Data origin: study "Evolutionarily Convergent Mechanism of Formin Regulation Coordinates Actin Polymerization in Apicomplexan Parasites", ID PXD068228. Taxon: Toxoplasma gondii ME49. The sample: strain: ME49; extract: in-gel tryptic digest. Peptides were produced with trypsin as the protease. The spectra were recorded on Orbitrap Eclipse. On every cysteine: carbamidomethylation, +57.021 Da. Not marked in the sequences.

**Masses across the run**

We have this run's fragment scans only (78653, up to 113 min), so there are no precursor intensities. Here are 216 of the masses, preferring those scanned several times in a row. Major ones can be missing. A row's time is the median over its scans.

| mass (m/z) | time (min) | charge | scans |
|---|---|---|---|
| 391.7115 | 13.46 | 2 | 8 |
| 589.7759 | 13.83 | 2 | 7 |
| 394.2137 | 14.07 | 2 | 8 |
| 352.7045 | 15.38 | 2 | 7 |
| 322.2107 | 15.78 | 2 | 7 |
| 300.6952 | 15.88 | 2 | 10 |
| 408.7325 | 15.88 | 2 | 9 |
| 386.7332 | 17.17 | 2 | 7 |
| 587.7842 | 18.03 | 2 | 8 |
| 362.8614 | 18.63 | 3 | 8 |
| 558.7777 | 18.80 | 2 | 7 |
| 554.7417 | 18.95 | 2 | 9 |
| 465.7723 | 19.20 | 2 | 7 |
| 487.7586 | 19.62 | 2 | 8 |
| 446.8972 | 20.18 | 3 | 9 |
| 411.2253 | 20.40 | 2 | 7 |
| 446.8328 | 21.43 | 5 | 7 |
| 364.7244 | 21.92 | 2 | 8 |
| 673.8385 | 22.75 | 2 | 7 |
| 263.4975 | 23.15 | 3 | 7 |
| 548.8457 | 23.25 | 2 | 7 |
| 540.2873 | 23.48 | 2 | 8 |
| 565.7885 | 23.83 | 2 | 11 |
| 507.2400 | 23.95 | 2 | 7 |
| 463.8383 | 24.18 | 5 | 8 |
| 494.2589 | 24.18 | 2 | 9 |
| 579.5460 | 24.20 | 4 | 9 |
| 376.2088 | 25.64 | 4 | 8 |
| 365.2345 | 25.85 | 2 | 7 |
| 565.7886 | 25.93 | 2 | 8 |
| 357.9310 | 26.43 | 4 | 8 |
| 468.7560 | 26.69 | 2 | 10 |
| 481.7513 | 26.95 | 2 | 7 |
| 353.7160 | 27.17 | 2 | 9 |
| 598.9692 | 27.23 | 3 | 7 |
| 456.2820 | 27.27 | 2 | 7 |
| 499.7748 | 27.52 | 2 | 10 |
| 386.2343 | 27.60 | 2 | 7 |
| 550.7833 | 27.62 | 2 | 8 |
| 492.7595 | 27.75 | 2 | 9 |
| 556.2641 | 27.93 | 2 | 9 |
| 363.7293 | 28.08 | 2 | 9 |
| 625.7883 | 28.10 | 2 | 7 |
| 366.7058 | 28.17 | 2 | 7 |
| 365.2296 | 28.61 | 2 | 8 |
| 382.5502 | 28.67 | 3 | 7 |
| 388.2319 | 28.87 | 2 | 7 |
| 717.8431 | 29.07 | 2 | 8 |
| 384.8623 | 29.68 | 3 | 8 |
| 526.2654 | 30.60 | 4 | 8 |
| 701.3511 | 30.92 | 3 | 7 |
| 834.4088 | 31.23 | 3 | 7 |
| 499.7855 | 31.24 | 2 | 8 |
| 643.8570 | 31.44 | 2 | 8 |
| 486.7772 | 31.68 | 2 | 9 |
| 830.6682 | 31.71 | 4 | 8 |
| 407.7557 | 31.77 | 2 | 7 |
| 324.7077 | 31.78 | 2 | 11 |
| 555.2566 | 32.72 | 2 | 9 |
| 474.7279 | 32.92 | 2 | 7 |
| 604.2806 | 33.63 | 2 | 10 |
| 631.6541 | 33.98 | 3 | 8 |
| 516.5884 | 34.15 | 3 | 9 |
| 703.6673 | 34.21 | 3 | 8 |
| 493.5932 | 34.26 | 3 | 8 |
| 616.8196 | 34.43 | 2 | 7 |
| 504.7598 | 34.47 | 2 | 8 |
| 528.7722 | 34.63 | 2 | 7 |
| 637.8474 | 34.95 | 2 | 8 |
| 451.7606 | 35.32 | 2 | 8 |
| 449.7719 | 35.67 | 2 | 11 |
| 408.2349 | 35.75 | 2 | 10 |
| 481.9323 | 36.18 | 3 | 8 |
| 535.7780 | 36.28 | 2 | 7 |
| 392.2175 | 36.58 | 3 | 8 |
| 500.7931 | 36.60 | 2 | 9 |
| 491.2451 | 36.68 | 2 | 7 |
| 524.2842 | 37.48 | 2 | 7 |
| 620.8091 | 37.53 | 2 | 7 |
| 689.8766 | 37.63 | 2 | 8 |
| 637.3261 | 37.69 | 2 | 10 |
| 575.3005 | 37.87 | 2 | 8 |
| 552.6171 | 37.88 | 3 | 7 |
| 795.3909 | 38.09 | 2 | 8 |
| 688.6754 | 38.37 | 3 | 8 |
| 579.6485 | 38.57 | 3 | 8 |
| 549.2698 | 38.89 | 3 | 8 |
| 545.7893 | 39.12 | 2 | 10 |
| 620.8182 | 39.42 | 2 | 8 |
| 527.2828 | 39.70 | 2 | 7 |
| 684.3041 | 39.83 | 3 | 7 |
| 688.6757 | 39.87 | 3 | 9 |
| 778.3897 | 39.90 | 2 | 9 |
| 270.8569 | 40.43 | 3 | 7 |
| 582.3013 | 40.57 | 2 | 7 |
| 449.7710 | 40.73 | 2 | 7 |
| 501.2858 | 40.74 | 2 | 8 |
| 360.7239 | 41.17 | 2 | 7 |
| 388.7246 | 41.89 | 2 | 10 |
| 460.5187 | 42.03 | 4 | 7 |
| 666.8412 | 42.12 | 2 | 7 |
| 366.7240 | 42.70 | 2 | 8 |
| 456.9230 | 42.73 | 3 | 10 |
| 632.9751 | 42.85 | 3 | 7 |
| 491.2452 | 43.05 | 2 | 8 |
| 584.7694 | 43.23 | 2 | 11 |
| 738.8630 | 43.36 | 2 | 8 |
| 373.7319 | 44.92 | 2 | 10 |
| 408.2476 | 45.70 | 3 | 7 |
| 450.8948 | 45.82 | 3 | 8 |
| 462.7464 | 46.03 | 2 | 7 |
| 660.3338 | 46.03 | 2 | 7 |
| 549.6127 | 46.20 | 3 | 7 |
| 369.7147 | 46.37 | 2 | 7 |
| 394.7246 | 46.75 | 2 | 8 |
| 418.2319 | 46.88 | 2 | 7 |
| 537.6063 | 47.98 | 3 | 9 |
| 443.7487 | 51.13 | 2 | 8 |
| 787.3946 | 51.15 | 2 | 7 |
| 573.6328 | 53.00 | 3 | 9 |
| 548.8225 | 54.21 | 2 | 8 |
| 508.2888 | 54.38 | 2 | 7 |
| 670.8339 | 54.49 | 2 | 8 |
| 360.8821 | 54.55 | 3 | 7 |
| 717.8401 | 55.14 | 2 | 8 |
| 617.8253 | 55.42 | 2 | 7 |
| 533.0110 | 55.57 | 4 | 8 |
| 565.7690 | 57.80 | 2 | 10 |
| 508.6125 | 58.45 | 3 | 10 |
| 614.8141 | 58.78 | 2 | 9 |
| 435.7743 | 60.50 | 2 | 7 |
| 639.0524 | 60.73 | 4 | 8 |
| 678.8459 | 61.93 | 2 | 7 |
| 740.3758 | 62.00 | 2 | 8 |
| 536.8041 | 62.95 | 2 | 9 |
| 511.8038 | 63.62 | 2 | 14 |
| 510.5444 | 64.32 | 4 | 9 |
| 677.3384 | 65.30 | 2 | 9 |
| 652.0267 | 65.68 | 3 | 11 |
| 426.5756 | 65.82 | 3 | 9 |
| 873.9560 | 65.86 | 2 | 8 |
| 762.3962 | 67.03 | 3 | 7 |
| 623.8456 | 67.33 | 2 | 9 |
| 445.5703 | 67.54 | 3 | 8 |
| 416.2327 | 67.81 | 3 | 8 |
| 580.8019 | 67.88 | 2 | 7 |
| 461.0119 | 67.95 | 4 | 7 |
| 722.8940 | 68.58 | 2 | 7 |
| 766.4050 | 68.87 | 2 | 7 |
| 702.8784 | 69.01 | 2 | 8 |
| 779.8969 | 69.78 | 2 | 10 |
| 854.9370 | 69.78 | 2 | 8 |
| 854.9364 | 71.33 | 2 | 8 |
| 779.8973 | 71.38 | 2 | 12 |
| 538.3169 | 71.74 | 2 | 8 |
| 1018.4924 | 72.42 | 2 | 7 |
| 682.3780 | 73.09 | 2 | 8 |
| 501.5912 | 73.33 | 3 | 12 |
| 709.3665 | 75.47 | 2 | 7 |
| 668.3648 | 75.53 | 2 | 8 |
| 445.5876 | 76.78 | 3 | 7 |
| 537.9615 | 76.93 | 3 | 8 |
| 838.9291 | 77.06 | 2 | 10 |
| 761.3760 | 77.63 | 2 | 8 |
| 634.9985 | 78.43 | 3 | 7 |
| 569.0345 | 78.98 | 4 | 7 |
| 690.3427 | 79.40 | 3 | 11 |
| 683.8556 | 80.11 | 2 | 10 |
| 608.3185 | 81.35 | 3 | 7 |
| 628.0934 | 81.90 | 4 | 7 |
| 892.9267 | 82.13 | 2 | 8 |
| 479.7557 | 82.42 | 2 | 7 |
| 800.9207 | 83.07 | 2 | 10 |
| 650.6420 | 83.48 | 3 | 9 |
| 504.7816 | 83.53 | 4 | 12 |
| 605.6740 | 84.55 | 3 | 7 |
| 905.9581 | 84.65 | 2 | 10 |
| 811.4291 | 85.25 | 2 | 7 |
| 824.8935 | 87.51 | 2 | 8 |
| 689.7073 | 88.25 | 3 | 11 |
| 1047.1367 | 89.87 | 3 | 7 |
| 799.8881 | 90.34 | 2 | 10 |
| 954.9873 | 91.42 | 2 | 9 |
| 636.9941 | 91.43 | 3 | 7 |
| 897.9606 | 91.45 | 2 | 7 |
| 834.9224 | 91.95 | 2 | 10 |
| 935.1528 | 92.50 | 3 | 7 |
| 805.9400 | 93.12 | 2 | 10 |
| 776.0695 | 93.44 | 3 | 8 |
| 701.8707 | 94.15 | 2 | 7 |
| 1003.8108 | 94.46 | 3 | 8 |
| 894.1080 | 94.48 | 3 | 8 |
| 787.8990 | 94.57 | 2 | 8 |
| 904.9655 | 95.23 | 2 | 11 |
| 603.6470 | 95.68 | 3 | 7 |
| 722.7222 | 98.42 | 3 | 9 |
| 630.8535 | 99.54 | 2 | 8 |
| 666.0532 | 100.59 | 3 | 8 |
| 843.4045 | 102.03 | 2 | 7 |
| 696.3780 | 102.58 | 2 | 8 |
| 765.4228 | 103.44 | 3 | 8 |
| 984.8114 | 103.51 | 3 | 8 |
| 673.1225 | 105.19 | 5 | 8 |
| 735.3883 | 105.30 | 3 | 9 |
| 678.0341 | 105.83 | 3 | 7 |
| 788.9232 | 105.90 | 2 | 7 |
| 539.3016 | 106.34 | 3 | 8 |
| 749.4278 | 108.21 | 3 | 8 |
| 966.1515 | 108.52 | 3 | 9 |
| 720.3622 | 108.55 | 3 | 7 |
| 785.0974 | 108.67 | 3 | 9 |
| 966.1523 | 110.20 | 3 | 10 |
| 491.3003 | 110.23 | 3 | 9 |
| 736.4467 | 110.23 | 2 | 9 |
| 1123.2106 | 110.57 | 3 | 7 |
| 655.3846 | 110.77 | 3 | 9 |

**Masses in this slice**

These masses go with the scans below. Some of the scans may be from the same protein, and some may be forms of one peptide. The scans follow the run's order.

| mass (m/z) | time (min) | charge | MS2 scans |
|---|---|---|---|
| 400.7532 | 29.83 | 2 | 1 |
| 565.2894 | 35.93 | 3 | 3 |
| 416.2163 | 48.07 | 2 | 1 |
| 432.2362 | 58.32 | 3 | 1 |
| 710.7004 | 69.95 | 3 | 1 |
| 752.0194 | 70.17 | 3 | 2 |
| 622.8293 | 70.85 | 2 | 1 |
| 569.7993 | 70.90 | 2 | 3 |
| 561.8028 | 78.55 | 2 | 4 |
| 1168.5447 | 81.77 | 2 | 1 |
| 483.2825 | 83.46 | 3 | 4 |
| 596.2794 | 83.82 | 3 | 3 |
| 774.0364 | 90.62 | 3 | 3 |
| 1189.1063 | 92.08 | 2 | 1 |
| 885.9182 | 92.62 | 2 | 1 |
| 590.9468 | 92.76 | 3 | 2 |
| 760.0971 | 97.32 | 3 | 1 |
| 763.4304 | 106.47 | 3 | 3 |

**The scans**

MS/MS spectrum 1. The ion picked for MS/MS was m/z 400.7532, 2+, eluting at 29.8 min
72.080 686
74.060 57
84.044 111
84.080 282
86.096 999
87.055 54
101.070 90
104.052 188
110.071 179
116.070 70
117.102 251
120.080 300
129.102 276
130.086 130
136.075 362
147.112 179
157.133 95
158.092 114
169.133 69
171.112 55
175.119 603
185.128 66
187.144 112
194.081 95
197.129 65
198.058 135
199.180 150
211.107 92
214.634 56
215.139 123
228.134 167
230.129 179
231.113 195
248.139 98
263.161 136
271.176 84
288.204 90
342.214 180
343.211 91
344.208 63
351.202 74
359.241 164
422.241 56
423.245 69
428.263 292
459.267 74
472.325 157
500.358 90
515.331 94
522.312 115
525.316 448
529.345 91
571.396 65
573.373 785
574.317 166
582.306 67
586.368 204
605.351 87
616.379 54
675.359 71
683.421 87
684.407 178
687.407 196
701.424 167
Call: VQTLALR (0.99)
Assignments: 72.080 is immonium V; 74.060 is immonium T; 84.044 is immonium Q-17; 86.096 is immonium L/I; 101.070 is immonium Q; 157.133 is internal LA-28; 158.092 is y1-17; 175.119 is y1; 185.128 is internal LA; 187.144 is internal TL-28; 197.129 is internal TL-18; 211.107 is b2-17; 215.139 is internal TL; 228.134 is b2; 271.176 is y2-17; 288.204 is y2; 342.214 is y3-17; 359.241 is y3; 472.325 is y4; 573.373 is y5; 683.421 is y6-18; 684.407 is y6-17; 701.424 is y6

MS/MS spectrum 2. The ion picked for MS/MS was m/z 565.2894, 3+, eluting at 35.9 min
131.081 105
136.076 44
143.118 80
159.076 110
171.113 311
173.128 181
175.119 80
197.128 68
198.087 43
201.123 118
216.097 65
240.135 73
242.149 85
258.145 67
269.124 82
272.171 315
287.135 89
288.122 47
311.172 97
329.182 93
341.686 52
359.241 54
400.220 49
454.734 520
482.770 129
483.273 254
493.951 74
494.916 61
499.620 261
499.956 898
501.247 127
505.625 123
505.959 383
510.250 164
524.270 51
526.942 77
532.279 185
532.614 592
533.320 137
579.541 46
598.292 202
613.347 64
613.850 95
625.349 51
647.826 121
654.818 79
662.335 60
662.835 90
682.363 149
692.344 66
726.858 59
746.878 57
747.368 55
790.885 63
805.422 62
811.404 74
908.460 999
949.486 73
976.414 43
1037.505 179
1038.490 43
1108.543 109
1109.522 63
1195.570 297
Call: LGASAVSAEPEGHELAR (0.99)
Assignments: 131.081 is internal AS-28; 143.118 is a2; 159.076 is internal AS; 171.113 is b2; 175.119 is y1; 198.087 is internal GAS-18; 216.097 is internal GAS; 240.135 is internal SAV-18; 242.149 is b3; 258.145 is internal SAV; 287.135 is internal GASA; 288.122 is internal SAE; 311.172 is b4-18; 329.182 is b4; 341.686 is y6^2+; 359.241 is y3; 400.220 is b5; 454.734 is y8^2+; 510.250 is y9-18^2+; 598.292 is y11^2+; 625.349 is y5; 647.826 is y12^2+; 682.363 is y6; 726.858 is y14^2+; 790.885 is y16^2+; 811.404 is y7; 908.460 is y8; 1037.505 is y9; 1108.543 is y10; 1195.570 is y11

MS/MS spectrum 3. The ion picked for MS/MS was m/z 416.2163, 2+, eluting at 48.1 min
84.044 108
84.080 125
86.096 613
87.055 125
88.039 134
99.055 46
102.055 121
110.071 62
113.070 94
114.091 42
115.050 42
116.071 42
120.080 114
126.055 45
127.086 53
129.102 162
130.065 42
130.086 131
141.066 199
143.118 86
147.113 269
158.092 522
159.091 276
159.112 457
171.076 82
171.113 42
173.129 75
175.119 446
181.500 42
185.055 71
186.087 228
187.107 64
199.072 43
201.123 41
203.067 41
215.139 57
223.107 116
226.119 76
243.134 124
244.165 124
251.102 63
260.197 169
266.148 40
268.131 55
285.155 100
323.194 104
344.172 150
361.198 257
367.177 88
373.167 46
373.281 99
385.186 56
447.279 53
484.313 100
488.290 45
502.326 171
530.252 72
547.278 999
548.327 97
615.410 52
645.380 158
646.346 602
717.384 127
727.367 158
Call: NAEEQLK (0.90)
Assignments: 84.044 is immonium E-18; 84.080 is immonium K-17; 86.096 is immonium L/I; 87.055 is a1; 102.055 is immonium E; 129.102 is y1-18; 130.086 is y1-17; 147.113 is y1; 158.092 is a2; 186.087 is b2; 260.197 is y2; 646.346 is y5; 717.384 is y6

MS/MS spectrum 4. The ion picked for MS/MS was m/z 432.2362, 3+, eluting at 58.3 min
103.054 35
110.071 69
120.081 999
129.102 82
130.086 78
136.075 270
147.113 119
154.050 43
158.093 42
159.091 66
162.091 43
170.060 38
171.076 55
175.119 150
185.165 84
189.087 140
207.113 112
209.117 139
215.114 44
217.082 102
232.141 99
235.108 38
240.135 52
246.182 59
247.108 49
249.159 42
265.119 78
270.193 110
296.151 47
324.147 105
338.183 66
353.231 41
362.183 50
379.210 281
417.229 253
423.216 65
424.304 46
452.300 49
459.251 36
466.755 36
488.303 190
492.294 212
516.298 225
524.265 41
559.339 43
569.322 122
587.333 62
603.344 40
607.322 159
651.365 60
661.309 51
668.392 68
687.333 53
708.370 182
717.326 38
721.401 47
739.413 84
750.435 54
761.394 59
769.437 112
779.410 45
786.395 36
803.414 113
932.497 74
Call: RIM(+15.99)VATDLFGR (0.99)
Assignments: 120.081 is immonium F; 158.093 is y1-17; 175.119 is y1; 189.087 is internal TD-28; 209.117 is b3^2+; 215.114 is y2-17; 217.082 is internal TD; 232.141 is y2; 270.193 is b2; 353.231 is b3-64; 362.183 is y3-17; 379.210 is y3; 417.229 is b3; 452.300 is b4-64; 488.303 is a4; 492.294 is y4; 516.298 is b4; 559.339 is a5; 569.322 is b5-18; 587.333 is b5; 607.322 is y5; 708.370 is y6; 739.413 is b7-64; 761.394 is y7-18; 779.410 is y7; 803.414 is b7

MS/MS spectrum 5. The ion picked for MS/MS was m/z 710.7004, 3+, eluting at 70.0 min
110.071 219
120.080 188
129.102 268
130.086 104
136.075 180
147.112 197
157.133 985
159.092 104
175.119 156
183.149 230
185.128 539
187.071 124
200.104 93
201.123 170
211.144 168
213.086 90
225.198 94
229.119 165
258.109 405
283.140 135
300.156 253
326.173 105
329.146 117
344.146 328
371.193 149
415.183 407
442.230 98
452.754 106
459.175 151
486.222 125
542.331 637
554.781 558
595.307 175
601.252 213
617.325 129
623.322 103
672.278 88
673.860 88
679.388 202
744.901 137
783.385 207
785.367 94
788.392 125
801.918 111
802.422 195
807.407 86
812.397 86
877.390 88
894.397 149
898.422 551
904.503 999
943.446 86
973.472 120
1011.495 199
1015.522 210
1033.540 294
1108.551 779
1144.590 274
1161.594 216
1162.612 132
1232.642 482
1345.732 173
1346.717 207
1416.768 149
Call: ALDDLDAALAQEPQHPNAIK (0.99)
Assignments: 110.071 is immonium H; 129.102 is y1-18; 130.086 is y1-17; 147.112 is y1; 157.133 is a2; 185.128 is b2; 187.071 is internal DA; 200.104 is internal AQ; 201.123 is internal LD-28; 229.119 is internal LD; 258.109 is internal QE; 283.140 is internal PNA; 300.156 is b3; 329.146 is internal AQE; 344.146 is internal LDD; 371.193 is internal LDAA; 415.183 is b4; 442.230 is internal LAQE; 452.754 is y8^2+; 459.175 is internal DDLD; 542.331 is y5; 679.388 is y6; 785.367 is b8; 801.918 is y15^2+; 802.422 is y15^2+ M+1; 904.503 is y8; 973.472 is y18^2+; 1015.522 is y9-18; 1033.540 is y9; 1144.590 is y10-17; 1161.594 is y10; 1232.642 is y11; 1345.732 is y12; 1416.768 is y13

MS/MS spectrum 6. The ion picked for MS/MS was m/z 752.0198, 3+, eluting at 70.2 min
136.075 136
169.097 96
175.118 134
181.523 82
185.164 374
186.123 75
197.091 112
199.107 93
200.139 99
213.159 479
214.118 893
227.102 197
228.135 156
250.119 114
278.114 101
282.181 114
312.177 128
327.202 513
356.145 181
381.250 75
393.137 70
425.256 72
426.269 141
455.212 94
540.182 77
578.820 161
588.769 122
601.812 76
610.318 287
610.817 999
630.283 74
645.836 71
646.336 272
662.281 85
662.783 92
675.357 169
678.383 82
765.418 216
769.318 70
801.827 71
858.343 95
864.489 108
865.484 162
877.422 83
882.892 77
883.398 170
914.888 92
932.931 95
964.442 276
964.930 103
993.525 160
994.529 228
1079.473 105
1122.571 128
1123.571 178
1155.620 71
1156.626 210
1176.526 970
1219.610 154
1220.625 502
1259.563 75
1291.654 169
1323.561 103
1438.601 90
Call: VNIVINYDM(+15.99)PDSSDSYLHR (0.99)
Assignments: 136.075 is immonium Y; 175.118 is y1; 186.123 is a2; 197.091 is b2-17; 214.118 is b2; 312.177 is y2; 327.202 is b3; 393.137 is internal NYD; 425.256 is y3; 426.269 is b4; 588.769 is y10^2+; 630.283 is y11-64^2+; 662.281 is y11^2+; 662.783 is y11^2+ M+1; 675.357 is y5; 858.343 is y14^2+; 877.422 is y7; 882.892 is y15-64^2+; 914.888 is y15^2+; 964.442 is y8; 1079.473 is y9; 1176.526 is y10; 1259.563 is y11-64; 1323.561 is y11; 1438.601 is y12
Probably co-isolated: VLAPEEVSAM(+15.99)VLTK [z=2] - 213.159 is b2; 381.250 is b4; 678.383 is y6; 765.418 is y7; 864.489 is y8; 993.525 is y9; 1122.571 is y10

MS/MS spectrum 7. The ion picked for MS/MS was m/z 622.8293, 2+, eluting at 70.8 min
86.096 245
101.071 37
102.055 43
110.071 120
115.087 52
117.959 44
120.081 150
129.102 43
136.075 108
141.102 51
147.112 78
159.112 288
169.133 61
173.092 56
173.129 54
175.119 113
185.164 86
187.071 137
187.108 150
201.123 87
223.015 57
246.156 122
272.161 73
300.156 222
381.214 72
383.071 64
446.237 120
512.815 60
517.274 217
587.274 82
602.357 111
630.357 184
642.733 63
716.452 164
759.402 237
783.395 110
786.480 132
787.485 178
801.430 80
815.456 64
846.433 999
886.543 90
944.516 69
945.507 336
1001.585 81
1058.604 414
Call: EGLVSELAAEAR (0.99)
Assignments: 86.096 is immonium L/I; 102.055 is a1; 159.112 is internal VS-28; 175.119 is y1; 187.071 is b2; 187.108 is internal VS; 246.156 is y2; 272.161 is a3; 300.156 is b3; 381.214 is b4-18; 446.237 is y4; 517.274 is y5; 630.357 is y6; 759.402 is y7; 846.433 is y8; 945.507 is y9

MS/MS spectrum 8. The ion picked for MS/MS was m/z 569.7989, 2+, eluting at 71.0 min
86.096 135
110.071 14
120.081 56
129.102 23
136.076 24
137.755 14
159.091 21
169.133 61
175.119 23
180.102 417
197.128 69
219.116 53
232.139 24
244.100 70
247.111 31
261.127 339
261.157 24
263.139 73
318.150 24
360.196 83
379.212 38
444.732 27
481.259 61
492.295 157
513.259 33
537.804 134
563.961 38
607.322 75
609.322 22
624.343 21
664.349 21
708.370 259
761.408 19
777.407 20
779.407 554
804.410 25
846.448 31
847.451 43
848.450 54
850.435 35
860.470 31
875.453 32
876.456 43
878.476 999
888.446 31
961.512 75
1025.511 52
Compared with scan 4, this peptide measures about 156.10 Da lighter. Recurring here: that scan's y1, y2, y3, y4, y5, y6 and y7. Shifted by that mass: that scan's b3 to 261.127 (b2 here), b4 to 360.196 (b3 here).
Call: IM(+15.99)VATDLFGR (0.99)
Assignments: 86.096 is immonium L/I; 120.081 is immonium F; 175.119 is y1; 197.128 is b2-64; 219.116 is internal M(+15.99)V-28; 232.139 is y2; 247.111 is internal M(+15.99)V; 261.127 is b2; 318.150 is internal M(+15.99)VA; 360.196 is b3; 379.212 is y3; 481.259 is y9-64^2+; 492.295 is y4; 513.259 is y9^2+; 537.804 is prec-64^2+; 607.322 is y5; 708.370 is y6; 779.407 is y7; 860.470 is y8-18; 878.476 is y8; 961.512 is y9-64; 1025.511 is y9

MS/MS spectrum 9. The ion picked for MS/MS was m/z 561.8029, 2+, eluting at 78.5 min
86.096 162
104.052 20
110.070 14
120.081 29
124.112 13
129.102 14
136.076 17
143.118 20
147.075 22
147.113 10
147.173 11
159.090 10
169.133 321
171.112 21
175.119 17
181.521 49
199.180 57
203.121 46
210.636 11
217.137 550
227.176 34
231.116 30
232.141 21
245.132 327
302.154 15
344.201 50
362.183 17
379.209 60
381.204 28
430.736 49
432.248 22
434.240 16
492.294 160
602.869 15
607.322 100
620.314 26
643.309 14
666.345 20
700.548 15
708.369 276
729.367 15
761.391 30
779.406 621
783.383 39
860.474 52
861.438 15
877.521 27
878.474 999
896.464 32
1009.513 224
Against scan 8, the neutral mass is about 15.99 Da lighter. The peaks in common include scan 8's y1, y2, y3, y4, y5, y6, y7 and y8. Shifted by that mass: scan 8's b2 to 245.132, b3 to 344.201, y9 to 1009.513.
Call: IMVATDLFGR (0.99)
Assignments: 86.096 is immonium L/I; 104.052 is immonium M; 120.081 is immonium F; 143.118 is internal VA-28; 171.112 is internal VA; 175.119 is y1; 203.121 is internal MV-28; 217.137 is a2; 231.116 is internal MV; 232.141 is y2; 245.132 is b2; 302.154 is internal MVA; 344.201 is b3; 362.183 is y3-17; 379.209 is y3; 381.204 is y7-18^2+; 430.736 is y8-18^2+; 492.294 is y4; 607.322 is y5; 708.369 is y6; 761.391 is y7-18; 779.406 is y7; 878.474 is y8; 1009.513 is y9

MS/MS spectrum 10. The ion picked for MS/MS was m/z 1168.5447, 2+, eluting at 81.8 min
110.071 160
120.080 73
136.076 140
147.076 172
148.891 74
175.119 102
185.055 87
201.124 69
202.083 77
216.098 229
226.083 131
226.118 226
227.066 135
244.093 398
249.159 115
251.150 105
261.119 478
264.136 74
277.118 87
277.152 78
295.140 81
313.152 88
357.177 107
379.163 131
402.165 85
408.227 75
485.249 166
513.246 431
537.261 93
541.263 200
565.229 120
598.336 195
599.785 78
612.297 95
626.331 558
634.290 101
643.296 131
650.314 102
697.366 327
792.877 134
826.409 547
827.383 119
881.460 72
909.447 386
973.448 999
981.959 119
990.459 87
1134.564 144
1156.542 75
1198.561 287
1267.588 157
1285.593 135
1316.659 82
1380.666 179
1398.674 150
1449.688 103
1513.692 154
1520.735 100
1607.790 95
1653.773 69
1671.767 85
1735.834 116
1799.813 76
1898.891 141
Call: FEVHIAEM(+15.99)PQSIDASQYINQ (0.99)
Assignments: 110.071 is immonium H; 120.080 is immonium F; 136.076 is immonium Y; 147.076 is y1; 201.124 is internal SI; 216.098 is internal QS; 226.118 is internal PQ; 244.093 is y2-17; 249.159 is internal YI-28; 251.150 is internal HI; 261.119 is y2; 277.118 is b2; 277.152 is internal YI; 295.140 is internal PQS-18; 313.152 is internal PQS; 357.177 is y3-17; 379.163 is internal SQY; 402.165 is internal DASQ; 485.249 is a4; 513.246 is b4; 537.261 is y4; 541.263 is internal PQSID; 598.336 is a5; 599.785 is b10^2+; 612.297 is internal PQSIDA; 626.331 is b5; 634.290 is b11-18^2+; 643.296 is b11^2+; 697.366 is b6; 792.877 is b14^2+; 826.409 is b7; 827.383 is b15-18^2+; 909.447 is b8-64; 973.448 is b8; 981.959 is b17^2+; 1134.564 is b10-64; 1198.561 is b10; 1267.588 is b11-18; 1285.593 is b11; 1380.666 is b12-18; 1398.674 is b12; 1513.692 is b13; 1520.735 is b14-64; 1653.773 is b15-18; 1671.767 is b15; 1735.834 is b16-64; 1799.813 is b16; 1898.891 is b17-64

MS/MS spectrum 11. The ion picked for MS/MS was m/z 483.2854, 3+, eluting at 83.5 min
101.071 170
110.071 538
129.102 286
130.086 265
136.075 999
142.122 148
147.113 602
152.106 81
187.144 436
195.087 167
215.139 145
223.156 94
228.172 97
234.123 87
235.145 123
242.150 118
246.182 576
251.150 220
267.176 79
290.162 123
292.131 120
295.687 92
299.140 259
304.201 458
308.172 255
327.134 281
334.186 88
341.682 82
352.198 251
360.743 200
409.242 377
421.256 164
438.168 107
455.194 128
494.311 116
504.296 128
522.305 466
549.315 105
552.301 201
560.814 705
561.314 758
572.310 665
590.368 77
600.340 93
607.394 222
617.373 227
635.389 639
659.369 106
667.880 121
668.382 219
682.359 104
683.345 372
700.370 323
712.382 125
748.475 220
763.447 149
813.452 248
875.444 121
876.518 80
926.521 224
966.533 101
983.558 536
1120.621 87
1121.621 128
Call: LTLHGLLQYYVK (0.90)
Assignments: 101.071 is immonium Q; 110.071 is immonium H; 129.102 is y1-18; 130.086 is y1-17; 136.075 is immonium Y; 147.113 is y1; 187.144 is a2; 195.087 is internal HG; 215.139 is b2; 223.156 is internal LH-28; 228.172 is y2-18; 242.150 is internal LQ; 246.182 is y2; 251.150 is internal LH; 292.131 is internal QY; 299.140 is internal YY-28; 308.172 is internal LHG; 327.134 is internal YY; 334.186 is internal TLH-18; 352.198 is internal TLH; 409.242 is y3; 421.256 is internal LHGL; 455.194 is internal QYY; 494.311 is a5; 504.296 is b5-18; 522.305 is b5; 552.301 is y9-17^2+; 560.814 is y9^2+; 561.314 is y9^2+ M+1; 572.310 is y4; 607.394 is a6; 617.373 is b6-18; 635.389 is b6; 659.369 is y11-17^2+; 667.880 is y11^2+; 683.345 is y5-17; 700.370 is y5; 748.475 is b7; 813.452 is y6; 966.533 is y8-17; 983.558 is y8; 1120.621 is y9

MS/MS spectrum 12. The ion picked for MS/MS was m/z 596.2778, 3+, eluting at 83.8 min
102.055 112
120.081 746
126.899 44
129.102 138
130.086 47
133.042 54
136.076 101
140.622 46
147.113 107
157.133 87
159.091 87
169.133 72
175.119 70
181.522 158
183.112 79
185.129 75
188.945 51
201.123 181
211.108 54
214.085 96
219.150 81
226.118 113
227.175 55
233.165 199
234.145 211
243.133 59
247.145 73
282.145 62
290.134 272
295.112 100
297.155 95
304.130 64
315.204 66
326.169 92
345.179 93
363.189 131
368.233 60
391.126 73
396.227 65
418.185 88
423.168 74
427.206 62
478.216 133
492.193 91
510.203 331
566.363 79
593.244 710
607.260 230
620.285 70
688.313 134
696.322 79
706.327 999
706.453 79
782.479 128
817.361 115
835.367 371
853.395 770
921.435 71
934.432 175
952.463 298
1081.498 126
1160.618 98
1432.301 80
Call: FM(+15.99)QSPVEVFIDDESK (0.99)
Assignments: 102.055 is immonium E; 120.081 is immonium F; 129.102 is y1-18; 130.086 is y1-17; 147.113 is y1; 219.150 is internal VF-28; 234.145 is y2; 247.145 is internal VF; 295.112 is b2; 326.169 is internal PVE; 345.179 is y3-18; 363.189 is y3; 423.168 is b3; 427.206 is y7^2+; 478.216 is y4; 492.193 is b4-18; 510.203 is b4; 593.244 is y5; 607.260 is b5; 688.313 is b6-18; 706.327 is b6; 817.361 is b7-18; 835.367 is b7; 853.395 is y7; 934.432 is b8; 952.463 is y8; 1081.498 is b9

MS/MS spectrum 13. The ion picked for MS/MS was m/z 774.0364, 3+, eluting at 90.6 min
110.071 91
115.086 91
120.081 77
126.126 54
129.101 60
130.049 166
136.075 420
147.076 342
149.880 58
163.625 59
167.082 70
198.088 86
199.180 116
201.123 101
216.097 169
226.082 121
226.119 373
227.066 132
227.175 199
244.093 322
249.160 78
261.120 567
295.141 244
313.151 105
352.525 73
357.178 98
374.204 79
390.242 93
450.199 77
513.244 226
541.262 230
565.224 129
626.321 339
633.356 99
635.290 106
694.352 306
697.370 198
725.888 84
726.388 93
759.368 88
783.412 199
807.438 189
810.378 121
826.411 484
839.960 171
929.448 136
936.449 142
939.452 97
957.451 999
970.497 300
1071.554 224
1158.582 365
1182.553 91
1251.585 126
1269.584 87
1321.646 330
Against scan 10, the neutral mass is about 15.99 Da lighter. Shared peaks include scan 10's b4, b5, b6, b7, y1 and y2. Shifted by that mass, divided by the ion's charge: that scan's b8 to 957.451, b10 to 1182.553, b11 to 1269.584, b11^2+ to 635.290.
Call: FEVHIAEMPQSIDASQYINQ (0.99)
Assignments: 110.071 is immonium H; 120.081 is immonium F; 130.049 is y1-17; 136.075 is immonium Y; 147.076 is y1; 198.088 is internal QS-18; 201.123 is internal SI; 216.097 is internal QS; 226.119 is internal PQ; 244.093 is y2-17; 261.120 is y2; 295.141 is internal PQS-18; 313.151 is internal PQS; 357.178 is y3-17; 374.204 is y3; 450.199 is internal ASQY; 513.244 is b4; 541.262 is internal PQSID; 626.321 is b5; 635.290 is b11^2+; 697.370 is b6; 826.411 is b7; 929.448 is a8; 939.452 is b8-18; 957.451 is b8; 1182.553 is b10; 1251.585 is b11-18; 1269.584 is b11
Probably co-isolated: LLYSTYLGEFSVR [z=2] - 227.175 is b2; 694.352 is y6; 807.438 is y7; 970.497 is y8; 1158.582 is y10; 1321.646 is y11

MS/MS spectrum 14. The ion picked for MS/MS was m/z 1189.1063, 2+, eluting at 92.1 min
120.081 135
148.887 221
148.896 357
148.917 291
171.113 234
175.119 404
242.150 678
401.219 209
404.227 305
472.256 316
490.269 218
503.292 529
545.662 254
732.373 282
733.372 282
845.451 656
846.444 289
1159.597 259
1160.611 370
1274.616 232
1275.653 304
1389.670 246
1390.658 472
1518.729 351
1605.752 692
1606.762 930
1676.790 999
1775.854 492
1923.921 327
Call: GLAITFVASQDDTNVLNDVQTR (0.99)
Assignments: 120.081 is immonium F; 171.113 is b2; 175.119 is y1; 242.150 is b3; 404.227 is y3; 503.292 is y4; 732.373 is y6; 845.451 is y7; 1159.597 is y10; 1160.611 is y21^2+; 1274.616 is y11; 1389.670 is y12

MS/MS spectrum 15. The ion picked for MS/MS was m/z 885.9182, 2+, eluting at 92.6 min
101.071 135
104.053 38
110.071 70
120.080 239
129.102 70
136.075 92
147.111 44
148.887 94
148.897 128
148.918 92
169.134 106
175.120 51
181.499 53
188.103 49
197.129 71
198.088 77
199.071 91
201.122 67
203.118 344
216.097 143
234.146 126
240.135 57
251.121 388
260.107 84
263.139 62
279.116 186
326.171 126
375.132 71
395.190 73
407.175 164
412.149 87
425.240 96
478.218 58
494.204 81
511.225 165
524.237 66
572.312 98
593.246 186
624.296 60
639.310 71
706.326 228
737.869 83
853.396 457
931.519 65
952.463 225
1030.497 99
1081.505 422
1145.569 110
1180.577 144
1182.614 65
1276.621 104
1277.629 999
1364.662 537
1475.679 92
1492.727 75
Relative to scan 12, this peptide measures about 15.99 Da lighter. The peaks in common include scan 12's y1, y2, y4, y5, y7 and y8. Moved by the same mass: scan 12's b2 to 279.116, b3 to 407.175, b4 to 494.204.
Call: FMQSPVEVFIDDESK (0.99)
Assignments: 101.071 is immonium Q; 104.053 is immonium M; 120.080 is immonium F; 129.102 is y1-18; 147.111 is y1; 169.134 is internal PV-28; 188.103 is internal QS-28; 197.129 is internal PV; 198.088 is internal QS-18; 216.097 is internal QS; 234.146 is y2; 251.121 is a2; 260.107 is internal MQ; 279.116 is b2; 326.171 is internal PVE; 407.175 is b3; 425.240 is internal PVEV; 478.218 is y4; 494.204 is b4; 572.312 is internal PVEVF; 593.246 is y5; 639.310 is y11^2+; 706.326 is y6; 853.396 is y7; 952.463 is y8; 1081.505 is y9; 1180.577 is y10; 1277.629 is y11; 1364.662 is y12; 1475.679 is y13-17; 1492.727 is y13

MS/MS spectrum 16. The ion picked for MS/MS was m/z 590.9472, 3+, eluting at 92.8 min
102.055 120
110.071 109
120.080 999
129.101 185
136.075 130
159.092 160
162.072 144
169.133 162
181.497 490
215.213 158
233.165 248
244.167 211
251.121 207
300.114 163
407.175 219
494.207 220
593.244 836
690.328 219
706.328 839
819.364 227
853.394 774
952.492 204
Same neutral mass as scan 15, at another charge and at about the same time. The peaks in common include that scan's b3, b4, y5, y6 and y7.
Call: FMQSPVEVFIDDESK (0.99)
Assignments: 102.055 is immonium E; 120.080 is immonium F; 129.101 is y1-18; 251.121 is a2; 407.175 is b3; 494.207 is b4; 593.244 is y5; 690.328 is b6; 706.328 is y6; 819.364 is b7; 853.394 is y7

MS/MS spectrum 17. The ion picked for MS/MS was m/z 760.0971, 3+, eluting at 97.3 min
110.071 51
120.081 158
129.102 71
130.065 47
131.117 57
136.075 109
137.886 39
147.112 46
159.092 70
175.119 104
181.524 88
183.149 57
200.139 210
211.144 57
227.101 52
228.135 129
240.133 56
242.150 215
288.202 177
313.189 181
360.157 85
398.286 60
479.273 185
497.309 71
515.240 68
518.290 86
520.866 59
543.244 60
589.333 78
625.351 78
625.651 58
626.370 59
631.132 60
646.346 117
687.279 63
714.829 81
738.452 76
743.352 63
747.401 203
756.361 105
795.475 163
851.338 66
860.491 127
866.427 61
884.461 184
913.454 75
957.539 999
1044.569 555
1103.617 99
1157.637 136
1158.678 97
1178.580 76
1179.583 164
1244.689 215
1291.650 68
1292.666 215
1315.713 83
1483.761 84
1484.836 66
Call: LQALAAGLGPAASLSPLTQTELR (0.99)
Assignments: 175.119 is y1; 183.149 is internal PL-28; 211.144 is internal PL; 228.135 is internal GLG; 240.133 is internal PAA; 242.150 is b2; 288.202 is y2; 313.189 is b3; 479.273 is y8^2+; 497.309 is b5; 518.290 is y4; 646.346 is y5; 738.452 is b8; 747.401 is y6; 795.475 is b9; 860.491 is y7; 957.539 is y8; 1044.569 is y9; 1103.617 is b13-18; 1157.637 is y10; 1244.689 is y11; 1315.713 is y12

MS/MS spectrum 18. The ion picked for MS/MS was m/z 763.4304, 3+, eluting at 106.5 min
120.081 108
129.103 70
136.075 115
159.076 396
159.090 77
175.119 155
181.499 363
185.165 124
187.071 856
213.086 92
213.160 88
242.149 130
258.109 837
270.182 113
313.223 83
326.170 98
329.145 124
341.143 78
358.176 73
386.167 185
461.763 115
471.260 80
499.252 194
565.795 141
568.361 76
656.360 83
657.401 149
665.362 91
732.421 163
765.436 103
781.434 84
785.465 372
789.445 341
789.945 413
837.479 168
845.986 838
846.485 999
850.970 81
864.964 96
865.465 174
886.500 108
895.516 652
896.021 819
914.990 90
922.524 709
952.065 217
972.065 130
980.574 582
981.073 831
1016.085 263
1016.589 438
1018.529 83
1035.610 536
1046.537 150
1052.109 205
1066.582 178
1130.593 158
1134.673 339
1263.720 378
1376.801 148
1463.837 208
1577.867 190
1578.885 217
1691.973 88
Call: DAAAGLVLNSLEVLHQQQLLR (0.99)
Assignments: 159.076 is a2; 175.119 is y1; 185.165 is internal LV-28; 187.071 is b2; 213.160 is internal LV; 242.149 is internal QL; 258.109 is b3; 270.182 is internal GLV; 329.145 is b4; 358.176 is a5; 386.167 is b5; 461.763 is y7^2+; 471.260 is a6; 499.252 is b6; 657.401 is y5; 732.421 is y12^2+; 785.465 is y6; 789.445 is y13^2+; 789.945 is y13^2+ M+1; 837.479 is y14-17^2+; 845.986 is y14^2+; 846.485 is y14^2+ M+1; 895.516 is y15^2+; 896.021 is y15^2+ M+1; 922.524 is y7; 952.065 is y16^2+; 972.065 is y17-17^2+; 980.574 is y17^2+; 981.073 is y17^2+ M+1; 1016.085 is y18^2+; 1016.589 is y18^2+ M+1; 1035.610 is y8; 1134.673 is y9; 1263.720 is y10; 1376.801 is y11; 1463.837 is y12; 1577.867 is y13

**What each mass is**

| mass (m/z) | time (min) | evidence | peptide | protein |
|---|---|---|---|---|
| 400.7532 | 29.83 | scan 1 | VQTLALR | Tetratricopeptide repeat-containing protein (S8F4Q0) |
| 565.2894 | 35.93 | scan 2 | LGASAVSAEPEGHELAR | Transmembrane protein (S8GEV9) |
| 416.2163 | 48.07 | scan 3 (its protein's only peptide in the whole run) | NAEEQLK | Uncharacterized protein (S8EW05) (rests on one peptide) |
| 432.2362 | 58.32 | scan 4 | RIM(+15.99)VATDLFGR | DDX39 |
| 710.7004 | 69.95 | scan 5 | ALDDLDAALAQEPQHPNAIK | Tetratricopeptide repeat-containing protein (S8F4Q0) |
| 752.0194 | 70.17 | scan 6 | VNIVINYDM(+15.99)PDSSDSYLHR | DDX39 |
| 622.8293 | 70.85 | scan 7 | EGLVSELAAEAR | Tetratricopeptide repeat-containing protein (S8F4Q0) |
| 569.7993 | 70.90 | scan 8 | IM(+15.99)VATDLFGR | DDX39 |
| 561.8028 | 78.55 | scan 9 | IMVATDLFGR | DDX39 |
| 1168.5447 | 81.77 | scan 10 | FEVHIAEM(+15.99)PQSIDASQYINQ | DDX39 |
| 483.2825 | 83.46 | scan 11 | LTLHGLLQYYVK | DDX39 |
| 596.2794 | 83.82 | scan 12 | FM(+15.99)QSPVEVFIDDESK | DDX39 |
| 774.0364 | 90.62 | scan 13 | FEVHIAEMPQSIDASQYINQ | DDX39 |
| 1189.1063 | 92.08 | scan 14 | GLAITFVASQDDTNVLNDVQTR | DDX39 |
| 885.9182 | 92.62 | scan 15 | FMQSPVEVFIDDESK | DDX39 |
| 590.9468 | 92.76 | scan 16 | FMQSPVEVFIDDESK | DDX39 |
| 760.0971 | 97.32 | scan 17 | LQALAAGLGPAASLSPLTQTELR | Transmembrane protein (S8GEV9) |
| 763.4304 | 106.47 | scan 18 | DAAAGLVLNSLEVLHQQQLLR | Transmembrane protein (S8GEV9) |

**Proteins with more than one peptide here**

- Scans 1, 5 and 7: 3 peptides of Tetratricopeptide repeat-containing protein (TGME49_262700, S8F4Q0). These scans cover residues 719-725, 812-823 and 1361-1380 of its 1548 residues.
- Scans 2, 17 and 18: 3 peptides of Transmembrane protein (TGME49_281640, S8GEV9). These scans cover residues 709-725, 855-875 and 921-943 of its 948 residues.
- Scans 4, 6, 8, 9, 10, 11, 12, 13, 14, 15 and 16: 7 peptides of RNA helicase (DDX39, A0A125YNR2). These scans cover residues 250-276, 347-357, 364-382 and 393-434 of its 434 residues.